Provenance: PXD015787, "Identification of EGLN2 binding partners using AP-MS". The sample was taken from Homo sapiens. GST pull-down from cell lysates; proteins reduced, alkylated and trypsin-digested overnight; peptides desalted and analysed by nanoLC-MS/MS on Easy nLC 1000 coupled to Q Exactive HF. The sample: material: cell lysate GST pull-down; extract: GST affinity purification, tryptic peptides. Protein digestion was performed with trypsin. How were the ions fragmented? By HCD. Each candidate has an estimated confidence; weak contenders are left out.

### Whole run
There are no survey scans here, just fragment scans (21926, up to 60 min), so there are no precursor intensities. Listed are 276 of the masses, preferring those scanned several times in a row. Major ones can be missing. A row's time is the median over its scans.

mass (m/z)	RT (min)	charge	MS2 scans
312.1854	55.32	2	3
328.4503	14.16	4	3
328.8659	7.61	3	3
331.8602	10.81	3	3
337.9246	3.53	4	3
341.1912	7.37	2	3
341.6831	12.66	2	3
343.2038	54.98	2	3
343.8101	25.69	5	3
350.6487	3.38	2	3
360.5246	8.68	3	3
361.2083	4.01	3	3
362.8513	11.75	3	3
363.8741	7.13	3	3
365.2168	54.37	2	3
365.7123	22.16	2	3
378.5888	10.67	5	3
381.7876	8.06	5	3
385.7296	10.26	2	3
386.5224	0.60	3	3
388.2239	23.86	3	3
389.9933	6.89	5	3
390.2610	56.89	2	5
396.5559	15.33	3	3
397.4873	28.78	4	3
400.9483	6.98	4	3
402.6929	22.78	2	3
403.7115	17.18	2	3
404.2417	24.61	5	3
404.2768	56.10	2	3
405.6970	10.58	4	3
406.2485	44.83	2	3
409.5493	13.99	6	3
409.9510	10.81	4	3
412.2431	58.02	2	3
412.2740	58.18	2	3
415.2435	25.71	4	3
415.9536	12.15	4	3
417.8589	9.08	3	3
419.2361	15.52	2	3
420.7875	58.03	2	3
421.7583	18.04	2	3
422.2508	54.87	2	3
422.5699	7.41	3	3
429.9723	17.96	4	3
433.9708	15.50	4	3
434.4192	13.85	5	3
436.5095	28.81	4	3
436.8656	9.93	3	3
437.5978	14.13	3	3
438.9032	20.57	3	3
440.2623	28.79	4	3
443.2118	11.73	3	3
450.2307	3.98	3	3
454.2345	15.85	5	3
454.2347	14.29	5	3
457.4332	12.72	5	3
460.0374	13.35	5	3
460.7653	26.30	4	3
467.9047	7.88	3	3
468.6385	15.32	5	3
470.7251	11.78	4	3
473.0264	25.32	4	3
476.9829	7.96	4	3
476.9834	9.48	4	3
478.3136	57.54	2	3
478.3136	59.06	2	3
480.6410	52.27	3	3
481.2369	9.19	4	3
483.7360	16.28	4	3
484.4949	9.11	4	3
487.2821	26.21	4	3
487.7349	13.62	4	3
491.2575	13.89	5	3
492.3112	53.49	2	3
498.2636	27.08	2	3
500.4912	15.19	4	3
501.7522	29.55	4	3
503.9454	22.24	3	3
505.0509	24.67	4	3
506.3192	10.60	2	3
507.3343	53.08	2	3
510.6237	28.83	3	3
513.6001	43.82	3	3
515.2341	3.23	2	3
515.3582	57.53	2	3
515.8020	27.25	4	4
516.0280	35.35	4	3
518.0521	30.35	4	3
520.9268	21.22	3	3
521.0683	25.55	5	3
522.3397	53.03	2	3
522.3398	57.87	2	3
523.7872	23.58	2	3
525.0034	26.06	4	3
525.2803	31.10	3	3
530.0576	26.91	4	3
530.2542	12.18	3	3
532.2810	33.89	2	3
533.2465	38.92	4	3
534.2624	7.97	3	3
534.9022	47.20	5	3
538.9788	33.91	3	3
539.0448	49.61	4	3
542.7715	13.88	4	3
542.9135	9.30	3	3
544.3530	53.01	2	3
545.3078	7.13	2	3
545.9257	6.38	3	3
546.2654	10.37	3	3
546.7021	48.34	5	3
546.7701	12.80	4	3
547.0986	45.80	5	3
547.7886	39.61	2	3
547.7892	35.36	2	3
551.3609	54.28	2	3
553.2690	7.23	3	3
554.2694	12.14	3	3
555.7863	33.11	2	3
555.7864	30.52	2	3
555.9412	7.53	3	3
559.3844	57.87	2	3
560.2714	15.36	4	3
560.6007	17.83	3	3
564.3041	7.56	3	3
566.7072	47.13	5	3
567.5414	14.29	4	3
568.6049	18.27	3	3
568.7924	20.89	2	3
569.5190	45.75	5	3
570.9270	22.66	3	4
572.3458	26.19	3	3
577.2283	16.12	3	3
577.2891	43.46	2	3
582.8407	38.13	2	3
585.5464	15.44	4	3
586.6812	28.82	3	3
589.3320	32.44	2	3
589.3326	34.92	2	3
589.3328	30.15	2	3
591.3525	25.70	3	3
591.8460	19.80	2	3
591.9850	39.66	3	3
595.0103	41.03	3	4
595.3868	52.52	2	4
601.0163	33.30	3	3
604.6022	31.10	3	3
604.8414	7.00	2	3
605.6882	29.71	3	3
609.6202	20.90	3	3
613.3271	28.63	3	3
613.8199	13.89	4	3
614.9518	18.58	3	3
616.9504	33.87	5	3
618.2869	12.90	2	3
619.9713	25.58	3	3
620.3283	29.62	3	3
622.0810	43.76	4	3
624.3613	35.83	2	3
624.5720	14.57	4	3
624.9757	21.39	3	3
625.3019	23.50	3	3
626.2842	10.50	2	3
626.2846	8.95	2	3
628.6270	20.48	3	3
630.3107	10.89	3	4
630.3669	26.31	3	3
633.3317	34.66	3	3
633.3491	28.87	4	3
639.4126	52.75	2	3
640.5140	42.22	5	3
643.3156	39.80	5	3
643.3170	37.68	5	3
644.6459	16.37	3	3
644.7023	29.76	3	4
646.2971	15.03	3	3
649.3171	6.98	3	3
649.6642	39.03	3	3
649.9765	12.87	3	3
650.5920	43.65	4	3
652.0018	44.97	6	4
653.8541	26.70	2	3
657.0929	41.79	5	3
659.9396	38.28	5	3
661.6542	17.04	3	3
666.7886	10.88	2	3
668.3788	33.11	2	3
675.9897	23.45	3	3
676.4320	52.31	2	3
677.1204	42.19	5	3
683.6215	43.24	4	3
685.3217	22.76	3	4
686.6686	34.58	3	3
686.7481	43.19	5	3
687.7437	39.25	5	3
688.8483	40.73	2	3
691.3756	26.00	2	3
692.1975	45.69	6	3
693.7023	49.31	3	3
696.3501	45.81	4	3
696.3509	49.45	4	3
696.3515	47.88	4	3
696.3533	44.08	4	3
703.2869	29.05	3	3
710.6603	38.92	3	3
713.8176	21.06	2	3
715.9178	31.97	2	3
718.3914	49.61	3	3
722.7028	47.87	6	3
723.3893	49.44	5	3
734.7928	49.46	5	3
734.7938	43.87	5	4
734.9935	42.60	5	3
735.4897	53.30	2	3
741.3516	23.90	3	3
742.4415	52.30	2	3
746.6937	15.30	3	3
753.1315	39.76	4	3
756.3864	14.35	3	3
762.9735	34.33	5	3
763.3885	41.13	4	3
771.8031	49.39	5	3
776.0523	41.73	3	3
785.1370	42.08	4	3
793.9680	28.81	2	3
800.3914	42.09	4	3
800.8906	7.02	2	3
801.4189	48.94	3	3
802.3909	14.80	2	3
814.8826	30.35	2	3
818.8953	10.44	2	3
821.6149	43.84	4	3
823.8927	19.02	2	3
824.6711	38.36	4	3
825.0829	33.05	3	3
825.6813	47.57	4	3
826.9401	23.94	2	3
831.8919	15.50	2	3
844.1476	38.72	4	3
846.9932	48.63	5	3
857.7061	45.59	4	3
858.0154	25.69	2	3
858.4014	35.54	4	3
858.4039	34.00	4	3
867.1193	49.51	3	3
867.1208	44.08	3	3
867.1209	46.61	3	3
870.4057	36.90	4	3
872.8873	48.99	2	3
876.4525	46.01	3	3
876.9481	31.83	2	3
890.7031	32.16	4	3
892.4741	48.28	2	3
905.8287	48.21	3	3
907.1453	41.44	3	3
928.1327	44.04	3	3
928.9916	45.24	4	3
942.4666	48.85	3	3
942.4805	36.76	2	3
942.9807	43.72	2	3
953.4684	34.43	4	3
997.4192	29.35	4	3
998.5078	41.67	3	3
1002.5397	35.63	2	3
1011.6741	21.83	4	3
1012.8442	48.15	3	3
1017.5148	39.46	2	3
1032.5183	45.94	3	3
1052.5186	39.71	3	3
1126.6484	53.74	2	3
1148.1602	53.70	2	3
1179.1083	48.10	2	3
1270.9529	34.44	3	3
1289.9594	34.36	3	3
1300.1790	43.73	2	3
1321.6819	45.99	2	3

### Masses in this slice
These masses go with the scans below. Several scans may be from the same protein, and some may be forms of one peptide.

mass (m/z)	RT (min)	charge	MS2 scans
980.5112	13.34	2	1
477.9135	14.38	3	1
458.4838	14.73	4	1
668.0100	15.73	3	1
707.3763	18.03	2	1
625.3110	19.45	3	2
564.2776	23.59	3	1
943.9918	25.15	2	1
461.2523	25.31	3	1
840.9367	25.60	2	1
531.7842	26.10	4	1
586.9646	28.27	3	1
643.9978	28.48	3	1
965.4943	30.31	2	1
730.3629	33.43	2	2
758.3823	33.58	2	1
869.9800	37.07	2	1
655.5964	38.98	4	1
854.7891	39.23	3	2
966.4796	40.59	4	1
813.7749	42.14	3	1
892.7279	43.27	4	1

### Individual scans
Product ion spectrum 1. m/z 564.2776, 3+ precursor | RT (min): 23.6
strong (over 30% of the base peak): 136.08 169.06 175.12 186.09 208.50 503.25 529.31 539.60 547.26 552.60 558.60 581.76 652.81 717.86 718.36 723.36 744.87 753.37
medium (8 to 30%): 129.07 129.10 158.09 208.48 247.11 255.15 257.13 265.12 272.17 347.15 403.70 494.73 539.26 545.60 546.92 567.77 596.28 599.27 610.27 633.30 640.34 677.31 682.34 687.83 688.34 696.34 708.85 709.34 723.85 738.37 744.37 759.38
Best candidate: GQAAVQQLQAEGLSPR, carrying a calcium ion in place of two protons (+37.947 Da) at an undetermined site (prob. 40%); else none of these (prob. 60%)
Source protein: Carbonyl reductase [NADPH] 1 (CBR1, P16152) (or a close relative), if the peptide is right
Assigned peaks:
m/z 175.12: y_1
m/z 272.17: y_2
m/z 529.31: y_5
m/z 682.34: y_12++
m/z 717.86: y_13++
m/z 753.37: y_14++
m/z 186.09: b_2
m/z 257.13: b_3
m/z 255.15: y_2-NH3
m/z 708.85: y_13-H2O++
m/z 709.34: y_13-NH3++
m/z 744.37: y_14-H2O++
m/z 744.87: y_14-NH3++
m/z 169.06: b_2-NH3
m/z 158.09: a_2
m/z 558.60: p-NH3+++
m/z 718.36: y_13++ isotope

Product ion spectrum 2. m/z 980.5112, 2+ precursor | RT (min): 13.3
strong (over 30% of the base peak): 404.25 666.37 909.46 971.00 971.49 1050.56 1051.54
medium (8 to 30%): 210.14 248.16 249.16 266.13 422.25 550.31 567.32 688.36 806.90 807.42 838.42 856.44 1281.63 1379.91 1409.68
Best candidate: KGVHQKEGWPSSAYGVTK picked at isotope +1 (prob. 90%)
Source protein: Carbonyl reductase [NADPH] 1 (CBR1, P16152)
Assigned peaks:
m/z 248.16: y_2
m/z 404.25: y_4
m/z 567.32: y_5
m/z 909.46: y_9
m/z 1281.63: y_12
m/z 422.25: b_4
m/z 550.31: b_5
m/z 1050.56: b_9
m/z 806.90: b_15++
m/z 856.44: b_16++
m/z 971.00: p-H2O++
m/z 971.49: p-NH3++
m/z 266.13: internal-HQ

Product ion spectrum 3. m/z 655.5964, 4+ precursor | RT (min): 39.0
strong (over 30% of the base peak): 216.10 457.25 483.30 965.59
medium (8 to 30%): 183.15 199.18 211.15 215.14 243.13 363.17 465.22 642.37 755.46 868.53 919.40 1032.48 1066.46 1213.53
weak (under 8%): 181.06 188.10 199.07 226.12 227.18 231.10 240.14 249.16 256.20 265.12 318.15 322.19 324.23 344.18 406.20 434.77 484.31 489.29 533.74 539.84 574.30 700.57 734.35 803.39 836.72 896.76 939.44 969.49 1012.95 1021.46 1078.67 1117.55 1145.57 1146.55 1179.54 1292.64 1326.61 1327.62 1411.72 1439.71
Best candidate: TNFFGTRDVC[Carbamidomethyl]TELLPLIK[Carbamidomethyl]PQGR (prob. 40%); else none of these (prob. 60%)
Source protein: Carbonyl reductase [NADPH] 1 (CBR1, P16152), if the peptide is right
Assigned peaks:
m/z 457.25: y_4
m/z 642.37: y_5
m/z 755.46: y_6
m/z 868.53: y_7
m/z 434.77: y_7++
m/z 965.59: y_8
m/z 483.30: y_8++
m/z 1078.67: y_9
m/z 539.84: y_9++
m/z 216.10: b_2
m/z 363.17: b_3
m/z 939.44: b_8
m/z 199.07: b_2-NH3
m/z 1021.46: b_9-NH3
m/z 188.10: a_2
m/z 183.15: internal-LP-CO
m/z 199.18: internal-LL-CO
m/z 211.15: internal-LP
m/z 215.14: internal-EL-CO
m/z 226.12: internal-PQ
m/z 227.18: internal-LL
m/z 231.10: internal-TE
m/z 243.13: internal-EL
m/z 324.23: internal-LLP
m/z 344.18: internal-TEL

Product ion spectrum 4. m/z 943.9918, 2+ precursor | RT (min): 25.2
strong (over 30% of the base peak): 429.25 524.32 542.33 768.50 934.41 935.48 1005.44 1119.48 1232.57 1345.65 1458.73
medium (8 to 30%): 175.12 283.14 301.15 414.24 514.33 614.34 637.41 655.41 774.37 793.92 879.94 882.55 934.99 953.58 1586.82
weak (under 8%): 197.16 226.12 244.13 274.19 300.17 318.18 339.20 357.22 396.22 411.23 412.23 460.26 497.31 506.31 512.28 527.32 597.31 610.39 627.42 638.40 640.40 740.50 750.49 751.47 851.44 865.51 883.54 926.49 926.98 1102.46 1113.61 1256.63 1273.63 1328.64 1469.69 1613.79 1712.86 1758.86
Best candidate: KGDKILLNAC[Carbamidomethyl]C[Carbamidomethyl]PGWVR (prob. 99%)
Source protein: Carbonyl reductase [NADPH] 1 (CBR1, P16152)
Assigned peaks:
m/z 175.12: y_1
m/z 274.19: y_2
m/z 460.26: y_3
m/z 614.34: y_5
m/z 774.37: y_6
m/z 934.41: y_7
m/z 1005.44: y_8
m/z 1119.48: y_9
m/z 1232.57: y_10
m/z 1345.65: y_11
m/z 1458.73: y_12
m/z 1586.82: y_13
m/z 793.92: y_13++
m/z 851.44: y_14++
m/z 879.94: y_15++
m/z 301.15: b_3
m/z 429.25: b_4
m/z 542.33: b_5
m/z 655.41: b_6
m/z 768.50: b_7
m/z 882.55: b_8
m/z 953.58: b_9
m/z 1113.61: b_10
m/z 1273.63: b_11
m/z 1613.79: b_14
m/z 1712.86: b_15
m/z 597.31: y_5-NH3
m/z 1102.46: y_9-NH3
m/z 1328.64: y_11-NH3
m/z 283.14: b_3-H2O
m/z 411.23: b_4-H2O
m/z 524.32: b_5-H2O
m/z 637.41: b_6-H2O
m/z 750.49: b_7-H2O
m/z 751.47: b_7-NH3
m/z 865.51: b_8-NH3
m/z 514.33: a_5
m/z 740.50: a_7
m/z 934.99: p-H2O++
m/z 935.48: p-NH3++
m/z 244.13: internal-DK
m/z 357.22: internal-DKI
m/z 414.24: internal-GDKI

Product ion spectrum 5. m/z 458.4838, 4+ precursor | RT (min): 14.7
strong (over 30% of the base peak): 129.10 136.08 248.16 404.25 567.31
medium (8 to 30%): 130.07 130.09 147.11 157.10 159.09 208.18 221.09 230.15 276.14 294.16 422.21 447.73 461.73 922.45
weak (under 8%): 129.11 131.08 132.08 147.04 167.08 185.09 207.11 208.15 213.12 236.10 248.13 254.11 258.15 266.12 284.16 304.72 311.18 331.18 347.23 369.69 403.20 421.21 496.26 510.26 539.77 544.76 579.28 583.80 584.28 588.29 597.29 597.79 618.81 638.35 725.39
Best candidate: GVHQKEGWPSSAYGVTK (prob. 99%)
Source protein: Carbonyl reductase [NADPH] 1 (CBR1, P16152)
Assigned peaks:
m/z 147.11: y_1
m/z 248.16: y_2
m/z 347.23: y_3
m/z 404.25: y_4
m/z 567.31: y_5
m/z 284.16: y_5++
m/z 638.35: y_6
m/z 725.39: y_7
m/z 157.10: b_2
m/z 294.16: b_3
m/z 422.21: b_4
m/z 922.45: b_8
m/z 461.73: b_8++
m/z 510.26: b_9++
m/z 597.29: b_11++
m/z 130.09: y_1-NH3
m/z 230.15: y_2-H2O
m/z 276.14: b_3-H2O
m/z 331.18: b_6-H2O++
m/z 544.76: b_10-H2O++
m/z 588.29: b_11-H2O++
m/z 129.10: a_2
m/z 167.08: internal-PS-H2O
m/z 185.09: internal-PS
m/z 221.09: internal-YG
m/z 258.15: internal-KE
m/z 266.12: internal-HQ
m/z 421.21: internal-YGVT
m/z 136.08: Imm-Y
m/z 159.09: Imm-W

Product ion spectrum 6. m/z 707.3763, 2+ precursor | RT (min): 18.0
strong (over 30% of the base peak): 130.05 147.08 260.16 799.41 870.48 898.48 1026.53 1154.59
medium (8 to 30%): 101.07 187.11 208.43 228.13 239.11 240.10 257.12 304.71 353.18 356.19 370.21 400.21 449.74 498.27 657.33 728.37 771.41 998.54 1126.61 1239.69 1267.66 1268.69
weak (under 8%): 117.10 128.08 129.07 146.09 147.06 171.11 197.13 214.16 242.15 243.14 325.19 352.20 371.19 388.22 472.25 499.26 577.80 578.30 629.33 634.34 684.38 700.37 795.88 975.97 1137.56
Best candidate: DVTRGQAAVQQLQ (prob. 99%)
Source protein: Carbonyl reductase [NADPH] 1 (CBR1, P16152)
Assigned peaks:
m/z 147.08: y_1
m/z 260.16: y_2
m/z 388.22: y_3
m/z 472.25: b_4
m/z 657.33: b_6
m/z 728.37: b_7
m/z 799.41: b_8
m/z 400.21: b_8++
m/z 898.48: b_9
m/z 449.74: b_9++
m/z 1026.53: b_10
m/z 1154.59: b_11
m/z 577.80: b_11++
m/z 1267.66: b_12
m/z 634.34: b_12++
m/z 129.07: y_1-H2O
m/z 130.05: y_1-NH3
m/z 242.15: y_2-H2O
m/z 243.14: y_2-NH3
m/z 370.21: y_3-H2O
m/z 371.19: y_3-NH3
m/z 498.27: y_4-H2O
m/z 499.26: y_4-NH3
m/z 1137.56: b_11-NH3
m/z 187.11: a_2
m/z 700.37: a_7
m/z 771.41: a_8
m/z 870.48: a_9
m/z 998.54: a_10
m/z 1239.69: a_12
m/z 171.11: internal-AV
m/z 228.13: internal-VQ
m/z 257.12: internal-QQ
m/z 356.19: internal-VQQ
m/z 101.07: Imm-Q

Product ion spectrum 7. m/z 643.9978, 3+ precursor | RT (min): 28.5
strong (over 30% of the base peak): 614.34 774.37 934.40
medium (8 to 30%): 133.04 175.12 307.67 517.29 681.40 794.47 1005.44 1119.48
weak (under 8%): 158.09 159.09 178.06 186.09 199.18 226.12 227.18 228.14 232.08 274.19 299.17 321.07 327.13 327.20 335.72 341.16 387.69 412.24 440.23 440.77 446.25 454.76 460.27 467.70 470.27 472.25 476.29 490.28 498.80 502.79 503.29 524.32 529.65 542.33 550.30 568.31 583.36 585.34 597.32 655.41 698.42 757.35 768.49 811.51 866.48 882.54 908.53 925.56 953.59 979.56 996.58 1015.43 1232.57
Compared with scan 4, this peptide measures about 43.00 Da heavier. The peaks in common include scan 4's y_2, y_3, y_5, y_6, y_7, y_8, y_9 and y_10. Shifted by that mass: scan 4's b_4 to 472.25, b_5 to 585.34, b_6 to 698.42, b_7 to 811.51, b_8 to 925.56.
Best candidate: [Carbamyl]-KGDKILLNAC[Carbamidomethyl]C[Carbamidomethyl]PGWVR (prob. 60%); else KGDK[Carbamyl]ILLNAC[Carbamidomethyl]C[Carbamidomethyl]PGWVR (prob. 25%); else none of these (prob. 15%)
Source protein: Carbonyl reductase [NADPH] 1 (CBR1, P16152)
Assigned peaks for the leading candidate:
m/z 175.12: y_1
m/z 274.19: y_2
m/z 460.27: y_3
m/z 517.29: y_4
m/z 614.34: y_5
m/z 307.67: y_5++
m/z 774.37: y_6
m/z 387.69: y_6++
m/z 934.40: y_7
m/z 467.70: y_7++
m/z 1005.44: y_8
m/z 1119.48: y_9
m/z 1232.57: y_10
m/z 472.25: b_4
m/z 585.34: b_5
m/z 698.42: b_6
m/z 811.51: b_7
m/z 925.56: b_8
m/z 996.58: b_9
m/z 498.80: b_9++
m/z 158.09: y_1-NH3
m/z 597.32: y_5-NH3
m/z 757.35: y_6-NH3
m/z 327.13: b_3-NH3
m/z 568.31: b_5-NH3
m/z 681.40: b_6-NH3
m/z 794.47: b_7-NH3
m/z 908.53: b_8-NH3
m/z 454.76: b_8-NH3++
m/z 979.56: b_9-NH3
m/z 490.28: b_9-NH3++
m/z 186.09: internal-NA
m/z 199.18: internal-IL-CO
m/z 227.18: internal-IL
m/z 228.14: internal-LN
m/z 232.08: internal-AC[Carbamidomethyl]
m/z 299.17: internal-LNA
m/z 321.07: internal-C[Carbamidomethyl]C[Carbamidomethyl]
m/z 341.16: internal-PGW
m/z 440.23: internal-PGWV
m/z 133.04: Imm-C(cam)
m/z 159.09: Imm-W

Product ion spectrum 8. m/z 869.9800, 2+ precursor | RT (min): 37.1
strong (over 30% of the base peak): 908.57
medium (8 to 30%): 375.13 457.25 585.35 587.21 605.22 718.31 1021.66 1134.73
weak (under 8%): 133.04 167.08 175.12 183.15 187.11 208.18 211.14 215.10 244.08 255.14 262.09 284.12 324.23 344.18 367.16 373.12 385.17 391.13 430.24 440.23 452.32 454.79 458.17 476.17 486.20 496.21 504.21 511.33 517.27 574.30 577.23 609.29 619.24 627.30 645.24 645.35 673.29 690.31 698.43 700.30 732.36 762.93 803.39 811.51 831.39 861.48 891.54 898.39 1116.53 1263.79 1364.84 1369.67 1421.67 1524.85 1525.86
Best candidate: DVC[Carbamidomethyl]TELLPLIKPQGR (prob. 99%)
Source protein: Carbonyl reductase [NADPH] 1 (CBR1, P16152)
Assigned peaks:
m/z 175.12: y_1
m/z 457.25: y_4
m/z 585.35: y_5
m/z 698.43: y_6
m/z 811.51: y_7
m/z 908.57: y_8
m/z 454.79: y_8++
m/z 1021.66: y_9
m/z 511.33: y_9++
m/z 1134.73: y_10
m/z 1263.79: y_11
m/z 1364.84: y_12
m/z 1524.85: y_13
m/z 762.93: y_13++
m/z 215.10: b_2
m/z 375.13: b_3
m/z 605.22: b_5
m/z 718.31: b_6
m/z 831.39: b_7
m/z 440.23: y_4-NH3
m/z 891.54: y_8-NH3
m/z 458.17: b_4-H2O
m/z 587.21: b_5-H2O
m/z 700.30: b_6-H2O
m/z 187.11: a_2
m/z 577.23: a_5
m/z 690.31: a_6
m/z 803.39: a_7
m/z 861.48: p-NH3++
m/z 183.15: internal-LP-CO
m/z 211.14: internal-LP
m/z 244.08: internal-C[Carbamidomethyl]T-H2O
m/z 262.09: internal-C[Carbamidomethyl]T
m/z 324.23: internal-LLP
m/z 344.18: internal-TEL
m/z 373.12: internal-C[Carbamidomethyl]TE-H2O
m/z 391.13: internal-C[Carbamidomethyl]TE
m/z 452.32: internal-PLIK
m/z 504.21: internal-C[Carbamidomethyl]TEL
m/z 133.04: Imm-C(cam)
m/z 1525.86: y_13 isotope

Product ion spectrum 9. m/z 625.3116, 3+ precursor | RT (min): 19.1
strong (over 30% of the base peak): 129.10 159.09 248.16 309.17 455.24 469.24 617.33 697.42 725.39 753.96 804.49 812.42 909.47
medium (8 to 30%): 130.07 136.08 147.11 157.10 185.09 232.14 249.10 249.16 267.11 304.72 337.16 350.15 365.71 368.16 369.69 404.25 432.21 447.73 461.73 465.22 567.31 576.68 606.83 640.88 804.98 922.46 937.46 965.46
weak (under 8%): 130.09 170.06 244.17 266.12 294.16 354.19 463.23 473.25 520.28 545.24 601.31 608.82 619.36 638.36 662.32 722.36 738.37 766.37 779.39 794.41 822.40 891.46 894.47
Compared with scan 5, the neutral mass is about 43.01 Da heavier. The peaks in common include that scan's y_1, y_2, y_4, y_5, y_6 and y_7. Moved by the same mass: that scan's b_3 to 337.16, b_4 to 465.22, b_8 to 965.46.
Best candidate: [Carbamyl]-GVHQKEGWPSSAYGVTK (prob. 55%); else GVHQK[Carbamyl]EGWPSSAYGVTK (prob. 30%); else none of these (prob. 15%)
Source protein: Carbonyl reductase [NADPH] 1 (CBR1, P16152)
Assigned peaks for the leading candidate:
m/z 147.11: y_1
m/z 248.16: y_2
m/z 404.25: y_4
m/z 567.31: y_5
m/z 638.36: y_6
m/z 725.39: y_7
m/z 812.42: y_8
m/z 909.47: y_9
m/z 455.24: y_9++
m/z 337.16: b_3
m/z 465.22: b_4
m/z 722.36: b_6
m/z 779.39: b_7
m/z 965.46: b_8
m/z 129.10: y_1-H2O
m/z 130.09: y_1-NH3
m/z 354.19: y_7-H2O++
m/z 794.41: y_8-H2O
m/z 891.46: y_9-H2O
m/z 309.17: a_3
m/z 937.46: p++
m/z 157.10: internal-GV
m/z 185.09: internal-PS
m/z 266.12: internal-HQ
m/z 136.08: Imm-Y
m/z 159.09: Imm-W

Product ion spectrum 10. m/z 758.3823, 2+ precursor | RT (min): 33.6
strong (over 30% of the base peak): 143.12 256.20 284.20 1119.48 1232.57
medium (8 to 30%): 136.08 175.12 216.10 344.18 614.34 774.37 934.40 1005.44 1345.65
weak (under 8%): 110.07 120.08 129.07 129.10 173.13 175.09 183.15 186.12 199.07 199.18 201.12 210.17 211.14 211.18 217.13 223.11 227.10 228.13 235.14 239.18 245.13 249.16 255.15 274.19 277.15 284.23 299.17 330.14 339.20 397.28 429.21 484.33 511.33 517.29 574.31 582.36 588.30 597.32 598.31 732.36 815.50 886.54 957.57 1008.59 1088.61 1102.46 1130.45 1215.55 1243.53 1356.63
Against scan 4, the neutral mass is about 371.22 Da lighter. Recurring here: that scan's y_2, y_5, y_6, y_7, y_8, y_9, y_10 and y_11. Shifted by that mass: that scan's b_6 to 284.20 (b_2 here), b_7 to 397.28 (b_3 here), b_8 to 511.33 (b_4 here), b_9 to 582.36 (b_5 here).
Best candidate: [Carbamidomethyl]-ILLNAC[Carbamidomethyl]C[Carbamidomethyl]PGWVR (prob. 80%); else none of these (prob. 20%)
Source protein: Carbonyl reductase [NADPH] 1 (CBR1, P16152), if the peptide is right
Assigned peaks:
m/z 175.12: y_1
m/z 274.19: y_2
m/z 517.29: y_4
m/z 614.34: y_5
m/z 774.37: y_6
m/z 934.40: y_7
m/z 1005.44: y_8
m/z 1119.48: y_9
m/z 1232.57: y_10
m/z 1345.65: y_11
m/z 284.20: b_2
m/z 397.28: b_3
m/z 511.33: b_4
m/z 582.36: b_5
m/z 597.32: y_5-NH3
m/z 1102.46: y_9-NH3
m/z 1215.55: y_10-NH3
m/z 143.12: a_1
m/z 256.20: a_2
m/z 228.13: internal-LN
m/z 299.17: internal-LNA

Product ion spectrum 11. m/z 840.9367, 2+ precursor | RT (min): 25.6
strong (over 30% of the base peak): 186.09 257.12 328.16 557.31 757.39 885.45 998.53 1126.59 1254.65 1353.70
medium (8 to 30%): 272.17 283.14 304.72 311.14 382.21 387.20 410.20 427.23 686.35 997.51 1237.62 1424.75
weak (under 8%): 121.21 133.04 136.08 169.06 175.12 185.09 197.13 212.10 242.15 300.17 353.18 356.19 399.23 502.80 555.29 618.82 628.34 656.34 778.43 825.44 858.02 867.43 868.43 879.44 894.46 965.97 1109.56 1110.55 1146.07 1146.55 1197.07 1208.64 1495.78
Best candidate: GQAAVQQLQAEGLS[Formyl]PR (prob. 85%); else none of these (prob. 15%)
Source protein: Carbonyl reductase [NADPH] 1 (CBR1, P16152) (or a close relative)
Assigned peaks:
m/z 175.12: y_1
m/z 272.17: y_2
m/z 387.20: y_3
m/z 557.31: y_5
m/z 686.35: y_6
m/z 757.39: y_7
m/z 885.45: y_8
m/z 998.53: y_9
m/z 1126.59: y_10
m/z 1254.65: y_11
m/z 1353.70: y_12
m/z 1424.75: y_13
m/z 1495.78: y_14
m/z 186.09: b_2
m/z 257.12: b_3
m/z 328.16: b_4
m/z 427.23: b_5
m/z 555.29: b_6
m/z 867.43: y_8-H2O
m/z 868.43: y_8-NH3
m/z 1109.56: y_10-NH3
m/z 1237.62: y_11-NH3
m/z 618.82: y_11-H2O++
m/z 169.06: b_2-NH3
m/z 311.14: b_4-NH3
m/z 410.20: b_5-NH3
m/z 300.17: a_4
m/z 399.23: a_5
m/z 242.15: internal-QL
m/z 356.19: internal-VQQ

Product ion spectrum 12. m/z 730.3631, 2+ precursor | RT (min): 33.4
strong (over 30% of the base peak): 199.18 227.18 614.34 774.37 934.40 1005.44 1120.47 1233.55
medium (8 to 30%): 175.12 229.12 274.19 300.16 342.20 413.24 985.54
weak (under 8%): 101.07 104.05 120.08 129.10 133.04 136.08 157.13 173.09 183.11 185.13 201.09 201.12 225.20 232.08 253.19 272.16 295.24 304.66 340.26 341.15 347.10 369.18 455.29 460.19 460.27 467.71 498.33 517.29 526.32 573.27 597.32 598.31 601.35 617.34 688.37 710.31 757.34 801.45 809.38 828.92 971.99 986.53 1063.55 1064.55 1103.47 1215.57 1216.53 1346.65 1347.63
Relative to scan 4, this peptide measures about 427.26 Da lighter. Recurring here: scan 4's y_1, y_2, y_3, y_5, y_6, y_7 and y_8. Shifted by that mass: that scan's b_8 to 455.29 (b_4 here), b_9 to 526.32 (b_5 here).
Best candidate: ILLN[Deamidated]AC[Carbamidomethyl]C[Carbamidomethyl]PGWVR (prob. 99%)
Source protein: Carbonyl reductase [NADPH] 1 (CBR1, P16152)
Assigned peaks:
m/z 175.12: y_1
m/z 274.19: y_2
m/z 460.27: y_3
m/z 517.29: y_4
m/z 614.34: y_5
m/z 774.37: y_6
m/z 934.40: y_7
m/z 467.71: y_7++
m/z 1005.44: y_8
m/z 1120.47: y_9
m/z 1233.55: y_10
m/z 1346.65: y_11
m/z 227.18: b_2
m/z 340.26: b_3
m/z 455.29: b_4
m/z 526.32: b_5
m/z 597.32: y_5-NH3
m/z 757.34: y_6-NH3
m/z 1216.53: y_10-NH3
m/z 199.18: a_2
m/z 498.33: a_5
m/z 201.12: internal-LN[Deamidated]-CO
m/z 229.12: internal-LN[Deamidated]
m/z 232.08: internal-AC[Carbamidomethyl]
m/z 300.16: internal-LN[Deamidated]A
m/z 342.20: internal-LLN[Deamidated]
m/z 347.10: internal-N[Deamidated]AC[Carbamidomethyl]
m/z 413.24: internal-LLN[Deamidated]A
m/z 460.19: internal-LN[Deamidated]AC[Carbamidomethyl]
m/z 133.04: Imm-C(cam)

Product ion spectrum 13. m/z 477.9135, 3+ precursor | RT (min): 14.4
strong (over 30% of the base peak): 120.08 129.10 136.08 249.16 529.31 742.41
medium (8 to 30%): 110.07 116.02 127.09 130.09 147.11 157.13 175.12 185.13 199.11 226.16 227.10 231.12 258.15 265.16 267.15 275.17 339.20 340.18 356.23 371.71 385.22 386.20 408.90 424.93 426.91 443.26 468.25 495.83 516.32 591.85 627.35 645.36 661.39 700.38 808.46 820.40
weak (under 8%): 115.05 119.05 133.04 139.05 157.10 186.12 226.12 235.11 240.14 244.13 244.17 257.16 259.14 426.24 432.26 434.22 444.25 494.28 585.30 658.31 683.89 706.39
Best candidate: ALK[Carbamyl]SC[Carbamidomethyl]SPELQQK (prob. 60%); else [Carbamyl]-ALKSC[Carbamidomethyl]SPELQQK (prob. 25%)
Source protein: Carbonyl reductase [NADPH] 1 (CBR1, P16152)
Assigned peaks for the leading candidate:
m/z 147.11: y_1
m/z 275.17: y_2
m/z 516.32: y_4
m/z 645.36: y_5
m/z 742.41: y_6
m/z 371.71: y_6++
m/z 185.13: b_2
m/z 356.23: b_3
m/z 443.26: b_4
m/z 129.10: y_1-H2O
m/z 130.09: y_1-NH3
m/z 257.16: y_2-H2O
m/z 258.15: y_2-NH3
m/z 385.22: y_3-H2O
m/z 386.20: y_3-NH3
m/z 627.35: y_5-H2O
m/z 339.20: b_3-NH3
m/z 426.24: b_4-NH3
m/z 157.13: a_2
m/z 468.25: internal-PELQ
m/z 133.04: Imm-C(cam)

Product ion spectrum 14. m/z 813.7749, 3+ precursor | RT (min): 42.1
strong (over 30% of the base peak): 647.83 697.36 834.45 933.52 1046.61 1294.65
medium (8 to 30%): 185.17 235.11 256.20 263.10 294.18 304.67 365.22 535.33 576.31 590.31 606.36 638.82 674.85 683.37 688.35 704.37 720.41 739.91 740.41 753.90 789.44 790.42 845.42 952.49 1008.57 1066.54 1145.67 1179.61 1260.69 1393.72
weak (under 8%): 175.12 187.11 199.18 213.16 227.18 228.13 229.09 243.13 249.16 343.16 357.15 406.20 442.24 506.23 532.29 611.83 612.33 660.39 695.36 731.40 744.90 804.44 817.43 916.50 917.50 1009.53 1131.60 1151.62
Best candidate: DFLRKEYGGLDVLVNNAGIAFK (prob. 99%)
Source protein: Carbonyl reductase [NADPH] 1 (CBR1, P16152)
Assigned peaks:
m/z 294.18: y_2
m/z 365.22: y_3
m/z 535.33: y_5
m/z 606.36: y_6
m/z 720.41: y_7
m/z 834.45: y_8
m/z 933.52: y_9
m/z 1046.61: y_10
m/z 1145.67: y_11
m/z 1260.69: y_12
m/z 263.10: b_2
m/z 532.29: b_4
m/z 660.39: b_5
m/z 789.44: b_6
m/z 952.49: b_7
m/z 1066.54: b_9
m/z 1179.61: b_10
m/z 590.31: b_10++
m/z 1294.65: b_11
m/z 647.83: b_11++
m/z 1393.72: b_12
m/z 697.36: b_12++
m/z 753.90: b_13++
m/z 817.43: y_8-NH3
m/z 916.50: y_9-NH3
m/z 638.82: b_11-H2O++
m/z 688.35: b_12-H2O++
m/z 744.90: b_13-H2O++
m/z 235.11: a_2
m/z 1151.62: a_10
m/z 185.17: internal-VL-CO
m/z 213.16: internal-VL
m/z 228.13: internal-GGL
m/z 229.09: internal-NN
m/z 343.16: internal-GGLD
m/z 357.15: internal-NNAG

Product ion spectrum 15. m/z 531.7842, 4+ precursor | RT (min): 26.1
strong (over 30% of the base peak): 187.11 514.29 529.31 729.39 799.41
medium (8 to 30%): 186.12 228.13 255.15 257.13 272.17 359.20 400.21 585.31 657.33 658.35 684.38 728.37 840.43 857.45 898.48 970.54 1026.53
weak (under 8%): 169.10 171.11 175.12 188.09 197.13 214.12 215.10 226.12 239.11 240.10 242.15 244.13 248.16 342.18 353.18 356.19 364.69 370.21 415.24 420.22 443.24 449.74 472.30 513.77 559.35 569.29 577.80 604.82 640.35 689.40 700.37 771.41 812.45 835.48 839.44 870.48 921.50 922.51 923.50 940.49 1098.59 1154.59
Compared with scan 6, the neutral mass is about 710.37 Da heavier. The peaks in common include scan 6's b_7, b_8, b_8++, b_9, b_9++, b_10, b_11 and b_11++. Shifted by that mass: that scan's y_1 to 857.45 (y_8 here), y_2 to 970.54 (y_9 here), y_3 to 1098.59 (y_10 here).
Best candidate: DVTRGQAAVQQLQAEGLSPR (prob. 99%)
Source protein: Carbonyl reductase [NADPH] 1 (CBR1, P16152)
Assigned peaks:
m/z 175.12: y_1
m/z 272.17: y_2
m/z 359.20: y_3
m/z 529.31: y_5
m/z 658.35: y_6
m/z 729.39: y_7
m/z 857.45: y_8
m/z 970.54: y_9
m/z 1098.59: y_10
m/z 215.10: b_2
m/z 657.33: b_6
m/z 728.37: b_7
m/z 364.69: b_7++
m/z 799.41: b_8
m/z 400.21: b_8++
m/z 898.48: b_9
m/z 449.74: b_9++
m/z 1026.53: b_10
m/z 513.77: b_10++
m/z 1154.59: b_11
m/z 577.80: b_11++
m/z 255.15: y_2-NH3
m/z 342.18: y_3-NH3
m/z 228.13: y_4-NH3++
m/z 640.35: y_6-H2O
m/z 356.19: y_7-H2O++
m/z 839.44: y_8-H2O
m/z 840.43: y_8-NH3
m/z 420.22: y_8-H2O++
m/z 604.82: y_11-H2O++
m/z 569.29: b_11-NH3++
m/z 187.11: a_2
m/z 771.41: a_8
m/z 870.48: a_9
m/z 171.11: internal-AV
m/z 242.15: internal-QL
m/z 257.13: internal-QQ
m/z 370.21: internal-QQL
m/z 443.24: internal-TRGQ

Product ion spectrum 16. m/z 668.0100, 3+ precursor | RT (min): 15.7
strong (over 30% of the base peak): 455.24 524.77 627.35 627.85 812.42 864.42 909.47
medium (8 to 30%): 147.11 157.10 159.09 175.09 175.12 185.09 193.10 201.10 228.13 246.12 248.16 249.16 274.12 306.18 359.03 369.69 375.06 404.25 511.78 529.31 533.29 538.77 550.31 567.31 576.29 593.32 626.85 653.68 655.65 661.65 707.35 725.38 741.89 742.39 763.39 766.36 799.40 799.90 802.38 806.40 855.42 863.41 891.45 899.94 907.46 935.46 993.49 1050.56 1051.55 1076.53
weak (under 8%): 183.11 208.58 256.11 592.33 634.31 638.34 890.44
Relative to scan 5, the neutral mass is about 171.10 Da heavier. Shared peaks include scan 5's y_1, y_2, y_4, y_5 and y_7. Shifted by that mass: scan 5's b_4 to 593.32 (b_5 here).
Best candidate: [Carbamyl]-KGVHQKEGWPSSAYGVTK (prob. 60%); else KGVHQK[Carbamyl]EGWPSSAYGVTK (prob. 15%); else K[Carbamyl]GVHQKEGWPSSAYGVTK (prob. 10%); else none of these (prob. 15%)
Source protein: Carbonyl reductase [NADPH] 1 (CBR1, P16152)
Assigned peaks for the leading candidate:
m/z 147.11: y_1
m/z 248.16: y_2
m/z 404.25: y_4
m/z 567.31: y_5
m/z 725.38: y_7
m/z 812.42: y_8
m/z 909.47: y_9
m/z 455.24: y_9++
m/z 593.32: b_5
m/z 891.45: y_9-H2O
m/z 576.29: b_5-NH3
m/z 890.44: b_8-NH3
m/z 1076.53: b_9-NH3
m/z 538.77: b_9-NH3++
m/z 159.09: Imm-W

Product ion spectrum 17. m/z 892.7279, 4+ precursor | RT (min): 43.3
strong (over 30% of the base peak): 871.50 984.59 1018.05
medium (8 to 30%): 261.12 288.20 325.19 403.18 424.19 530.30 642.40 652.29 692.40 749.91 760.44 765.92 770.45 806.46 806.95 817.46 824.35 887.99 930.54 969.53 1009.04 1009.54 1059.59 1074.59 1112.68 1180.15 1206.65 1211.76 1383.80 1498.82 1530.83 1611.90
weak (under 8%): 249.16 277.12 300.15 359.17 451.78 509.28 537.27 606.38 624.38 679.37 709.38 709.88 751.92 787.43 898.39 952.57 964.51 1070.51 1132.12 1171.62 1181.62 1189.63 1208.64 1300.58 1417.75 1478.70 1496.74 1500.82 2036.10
Best candidate: no confident match

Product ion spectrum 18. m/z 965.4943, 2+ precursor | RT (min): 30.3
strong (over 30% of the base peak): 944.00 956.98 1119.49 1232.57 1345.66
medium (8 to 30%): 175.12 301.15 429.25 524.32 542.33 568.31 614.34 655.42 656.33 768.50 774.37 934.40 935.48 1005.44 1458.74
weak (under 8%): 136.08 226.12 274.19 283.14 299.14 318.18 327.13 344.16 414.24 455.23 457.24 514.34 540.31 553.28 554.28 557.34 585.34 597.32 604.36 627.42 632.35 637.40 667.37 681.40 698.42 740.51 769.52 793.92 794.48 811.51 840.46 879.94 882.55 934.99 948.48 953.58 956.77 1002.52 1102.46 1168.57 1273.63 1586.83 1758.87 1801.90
Best candidate: no peptide assigned

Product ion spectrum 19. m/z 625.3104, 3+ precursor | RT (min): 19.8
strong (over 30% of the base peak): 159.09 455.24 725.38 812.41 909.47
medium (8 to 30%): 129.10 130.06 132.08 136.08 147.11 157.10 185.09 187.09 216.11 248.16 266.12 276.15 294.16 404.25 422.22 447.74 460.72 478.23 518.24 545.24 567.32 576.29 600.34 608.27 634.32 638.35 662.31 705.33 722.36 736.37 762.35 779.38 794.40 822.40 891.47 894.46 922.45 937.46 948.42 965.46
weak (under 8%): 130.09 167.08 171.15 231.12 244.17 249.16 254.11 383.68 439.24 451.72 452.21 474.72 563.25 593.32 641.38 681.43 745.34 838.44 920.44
Relative to scan 5, the neutral mass is about 43.00 Da heavier. Recurring here: that scan's b_3, b_4, y_1, y_2, y_4, y_5, y_6 and y_7. Moved by the same mass: scan 5's b_8 to 965.46.
Best candidate: GVHQK[Carbamyl]EGWPSSAYGVTK (prob. 90%)
Source protein: Carbonyl reductase [NADPH] 1 (CBR1, P16152)
Assigned peaks:
m/z 147.11: y_1
m/z 248.16: y_2
m/z 404.25: y_4
m/z 567.32: y_5
m/z 638.35: y_6
m/z 725.38: y_7
m/z 812.41: y_8
m/z 909.47: y_9
m/z 455.24: y_9++
m/z 157.10: b_2
m/z 294.16: b_3
m/z 422.22: b_4
m/z 593.32: b_5
m/z 722.36: b_6
m/z 779.38: b_7
m/z 965.46: b_8
m/z 130.09: y_1-NH3
m/z 891.47: y_9-H2O
m/z 276.15: b_3-H2O
m/z 576.29: b_5-NH3
m/z 705.33: b_6-NH3
m/z 762.35: b_7-NH3
m/z 474.72: b_8-NH3++
m/z 129.10: a_2
m/z 937.46: p++
m/z 167.08: internal-PS-H2O
m/z 185.09: internal-PS
m/z 266.12: internal-HQ
m/z 136.08: Imm-Y
m/z 159.09: Imm-W

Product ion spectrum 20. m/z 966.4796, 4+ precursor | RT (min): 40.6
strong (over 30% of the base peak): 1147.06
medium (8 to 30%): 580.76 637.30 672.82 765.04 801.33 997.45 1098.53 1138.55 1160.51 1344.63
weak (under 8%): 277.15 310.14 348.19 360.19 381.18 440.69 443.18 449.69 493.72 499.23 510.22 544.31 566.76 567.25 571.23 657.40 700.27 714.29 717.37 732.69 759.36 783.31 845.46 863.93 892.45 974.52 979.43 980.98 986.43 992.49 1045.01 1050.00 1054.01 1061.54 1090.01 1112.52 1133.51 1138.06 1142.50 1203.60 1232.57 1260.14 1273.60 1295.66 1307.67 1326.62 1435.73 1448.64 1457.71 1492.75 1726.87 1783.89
Best candidate: SPEEGAETPVYLALLPPDAEGPHGQFVSEKRVEQW (prob. 95%)
Source protein: Carbonyl reductase [NADPH] 1 (CBR1, P16152)
Assigned peaks:
m/z 717.37: y_5
m/z 845.46: y_6
m/z 974.52: y_7
m/z 1061.54: y_8
m/z 1307.67: y_10
m/z 1435.73: y_11
m/z 1492.75: y_12
m/z 1726.87: y_14
m/z 863.93: y_14++
m/z 1783.89: y_15
m/z 892.45: y_15++
m/z 992.49: y_17++
m/z 1050.00: y_18++
m/z 1098.53: y_19++
m/z 732.69: y_19+++
m/z 1147.06: y_20++
m/z 765.04: y_20+++
m/z 1203.60: y_21++
m/z 1260.14: y_22++
m/z 1295.66: y_23++
m/z 443.18: b_4
m/z 571.23: b_6
m/z 700.27: b_7
m/z 801.33: b_8
m/z 997.45: b_10
m/z 1160.51: b_11
m/z 1273.60: b_12
m/z 1344.63: b_13
m/z 1457.71: b_14
m/z 1090.01: y_19-NH3++
m/z 1138.55: y_20-NH3++
m/z 783.31: b_8-H2O
m/z 979.43: b_10-H2O
m/z 1142.50: b_11-H2O
m/z 1326.62: b_13-H2O
m/z 277.15: internal-YL
m/z 310.14: internal-PPD
m/z 348.19: internal-YLA
m/z 360.19: internal-PVY
m/z 381.18: internal-PPDA
m/z 510.22: internal-PPDAE
m/z 544.31: internal-PVYLA
m/z 657.40: internal-PVYLAL

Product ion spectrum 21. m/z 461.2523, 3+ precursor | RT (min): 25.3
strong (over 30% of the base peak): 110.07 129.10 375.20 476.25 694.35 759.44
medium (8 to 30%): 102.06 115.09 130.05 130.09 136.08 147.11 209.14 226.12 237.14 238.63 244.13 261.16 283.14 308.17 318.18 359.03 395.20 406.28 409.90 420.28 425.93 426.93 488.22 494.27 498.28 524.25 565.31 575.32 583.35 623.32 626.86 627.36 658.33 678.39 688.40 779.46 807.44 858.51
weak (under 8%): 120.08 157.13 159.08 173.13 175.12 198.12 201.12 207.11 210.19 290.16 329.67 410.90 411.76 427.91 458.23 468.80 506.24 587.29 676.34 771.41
Best candidate: [Acetyl]-SSGIHVALVTGGNK (prob. 99%)
Source protein: Carbonyl reductase [NADPH] 1 (CBR1, P16152)
Assigned peaks:
m/z 147.11: y_1
m/z 261.16: y_2
m/z 318.18: y_3
m/z 375.20: y_4
m/z 476.25: y_5
m/z 238.63: y_5++
m/z 575.32: y_6
m/z 688.40: y_7
m/z 759.44: y_8
m/z 858.51: y_9
m/z 498.28: y_10++
m/z 626.86: y_13++
m/z 130.05: b_1
m/z 524.25: b_5
m/z 623.32: b_6
m/z 694.35: b_7
m/z 807.44: b_8
m/z 129.10: y_1-H2O
m/z 130.09: y_1-NH3
m/z 244.13: y_2-NH3
m/z 458.23: y_5-H2O
m/z 506.24: b_5-H2O
m/z 676.34: b_7-H2O
m/z 102.06: a_1
m/z 159.08: internal-TG
m/z 173.13: internal-VT-CO
m/z 201.12: internal-VT
m/z 209.14: internal-HV-CO
m/z 237.14: internal-HV
m/z 308.17: internal-GIH
m/z 395.20: internal-SGIH
m/z 110.07: Imm-H
m/z 627.36: y_13++ isotope

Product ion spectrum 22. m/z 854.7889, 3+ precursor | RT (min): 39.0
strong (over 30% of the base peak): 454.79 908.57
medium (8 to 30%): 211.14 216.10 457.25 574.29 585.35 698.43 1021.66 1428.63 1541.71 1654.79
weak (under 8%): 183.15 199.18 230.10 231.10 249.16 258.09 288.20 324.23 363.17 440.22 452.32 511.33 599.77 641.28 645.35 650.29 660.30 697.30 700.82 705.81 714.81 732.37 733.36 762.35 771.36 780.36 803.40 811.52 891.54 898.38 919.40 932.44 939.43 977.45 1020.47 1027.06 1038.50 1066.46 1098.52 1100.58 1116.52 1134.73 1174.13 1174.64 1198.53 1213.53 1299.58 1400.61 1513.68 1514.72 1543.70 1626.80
Against scan 8, this peptide measures about 823.40 Da heavier. Shared peaks include that scan's y_5, y_6, y_7, y_8, y_8++, y_9, y_9++ and y_10. Shifted by that mass: that scan's b_2 to 1038.50 (b_9 here), b_3 to 1198.53 (b_10 here), b_5 to 1428.63 (b_12 here), b_6 to 1541.71 (b_13 here), b_7 to 1654.79 (b_14 here).
Best candidate: TNFFGTRDVC[Carbamidomethyl]TELLPLIKPQGR (prob. 99%)
Source protein: Carbonyl reductase [NADPH] 1 (CBR1, P16152)
Assigned peaks:
m/z 457.25: y_4
m/z 585.35: y_5
m/z 698.43: y_6
m/z 811.52: y_7
m/z 908.57: y_8
m/z 454.79: y_8++
m/z 1021.66: y_9
m/z 511.33: y_9++
m/z 1134.73: y_10
m/z 1027.06: y_18++
m/z 1174.13: y_20++
m/z 216.10: b_2
m/z 363.17: b_3
m/z 939.43: b_8
m/z 1038.50: b_9
m/z 1198.53: b_10
m/z 599.77: b_10++
m/z 1299.58: b_11
m/z 650.29: b_11++
m/z 1428.63: b_12
m/z 714.81: b_12++
m/z 1541.71: b_13
m/z 771.36: b_13++
m/z 1654.79: b_14
m/z 440.22: y_4-NH3
m/z 891.54: y_8-NH3
m/z 641.28: b_11-H2O++
m/z 705.81: b_12-H2O++
m/z 762.35: b_13-H2O++
m/z 1626.80: a_14
m/z 183.15: internal-LP-CO
m/z 211.14: internal-LP
m/z 231.10: internal-TE
m/z 324.23: internal-LLP
m/z 452.32: internal-PLIK
m/z 1174.64: y_20++ isotope

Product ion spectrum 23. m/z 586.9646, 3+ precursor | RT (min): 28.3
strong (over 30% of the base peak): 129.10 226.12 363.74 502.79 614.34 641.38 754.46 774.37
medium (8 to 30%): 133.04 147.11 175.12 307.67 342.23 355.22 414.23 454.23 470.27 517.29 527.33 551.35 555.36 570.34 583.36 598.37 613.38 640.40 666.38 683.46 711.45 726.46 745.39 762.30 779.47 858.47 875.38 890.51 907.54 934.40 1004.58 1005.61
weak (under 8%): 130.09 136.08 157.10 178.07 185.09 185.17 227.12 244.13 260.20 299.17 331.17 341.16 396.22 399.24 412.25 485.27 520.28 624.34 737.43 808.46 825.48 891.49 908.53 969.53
Relative to scan 4, this peptide measures about 128.10 Da lighter. Recurring here: scan 4's y_1, y_5, y_6 and y_7. Shifted by that mass: that scan's b_5 to 414.23 (b_4 here), b_7 to 640.40 (b_6 here), b_9 to 825.48 (b_8 here).
Best candidate: GDKILLNAC[Carbamidomethyl]C[Carbamidomethyl]PGWVR (prob. 99%)
Source protein: Carbonyl reductase [NADPH] 1 (CBR1, P16152)
Assigned peaks:
m/z 175.12: y_1
m/z 517.29: y_4
m/z 614.34: y_5
m/z 307.67: y_5++
m/z 774.37: y_6
m/z 934.40: y_7
m/z 414.23: b_4
m/z 640.40: b_6
m/z 825.48: b_8
m/z 396.22: b_4-H2O
m/z 808.46: b_8-NH3
m/z 299.17: internal-LNA
m/z 341.16: internal-PGW
m/z 412.25: internal-LLNA
m/z 133.04: Imm-C(cam)

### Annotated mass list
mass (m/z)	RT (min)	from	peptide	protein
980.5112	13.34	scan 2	KGVHQKEGWPSSAYGVTK picked at isotope +1	CBR1
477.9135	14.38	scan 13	ALK[Carbamyl]SC[Carbamidomethyl]SPELQQK (site uncertain)	CBR1
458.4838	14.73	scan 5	GVHQKEGWPSSAYGVTK	CBR1
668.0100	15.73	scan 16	[Carbamyl]-KGVHQKEGWPSSAYGVTK (site uncertain)	CBR1
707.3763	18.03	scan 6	DVTRGQAAVQQLQ	CBR1
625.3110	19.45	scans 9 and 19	GVHQK[Carbamyl]EGWPSSAYGVTK	CBR1
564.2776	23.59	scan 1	GQAAVQQLQAEGLSPR with a calcium ion in place of two protons (+37.947 Da); the site is not settled (only a guess)	CBR1 (or a close relative), if the peptide is right
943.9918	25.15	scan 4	KGDKILLNAC[Carbamidomethyl]C[Carbamidomethyl]PGWVR	CBR1
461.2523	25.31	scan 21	[Acetyl]-SSGIHVALVTGGNK	CBR1
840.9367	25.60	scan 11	GQAAVQQLQAEGLS[Formyl]PR	CBR1 (or a close relative)
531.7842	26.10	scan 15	DVTRGQAAVQQLQAEGLSPR	CBR1
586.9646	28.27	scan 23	GDKILLNAC[Carbamidomethyl]C[Carbamidomethyl]PGWVR	CBR1
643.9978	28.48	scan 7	[Carbamyl]-KGDKILLNAC[Carbamidomethyl]C[Carbamidomethyl]PGWVR (site uncertain)	CBR1
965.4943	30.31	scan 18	unknown	-
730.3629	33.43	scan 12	ILLN[Deamidated]AC[Carbamidomethyl]C[Carbamidomethyl]PGWVR	CBR1
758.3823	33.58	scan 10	[Carbamidomethyl]-ILLNAC[Carbamidomethyl]C[Carbamidomethyl]PGWVR (uncertain)	CBR1, if the peptide is right
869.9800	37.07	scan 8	DVC[Carbamidomethyl]TELLPLIKPQGR	CBR1
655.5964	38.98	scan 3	TNFFGTRDVC[Carbamidomethyl]TELLPLIK[Carbamidomethyl]PQGR (only a guess)	CBR1, if the peptide is right
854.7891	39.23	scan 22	TNFFGTRDVC[Carbamidomethyl]TELLPLIKPQGR	CBR1
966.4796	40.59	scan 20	SPEEGAETPVYLALLPPDAEGPHGQFVSEKRVEQW	CBR1
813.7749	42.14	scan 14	DFLRKEYGGLDVLVNNAGIAFK	CBR1
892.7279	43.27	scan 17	unknown	-

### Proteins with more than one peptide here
- Scans 2, 4, 5, 6, 7, 8, 9, 11, 12, 13, 14, 15, 16, 19, 20, 21, 22 and 23: 14 peptides of Carbonyl reductase [NADPH] 1 (CBR1, P16152). These scans cover residues 2-15, 39-58, 75-96, 113-134, 146-157, 181-198, 217-232 and 243-277 of its 277 residues. 1 of the peptides could also come from a close relative. Scans 1, 3 and 10 may belong here too.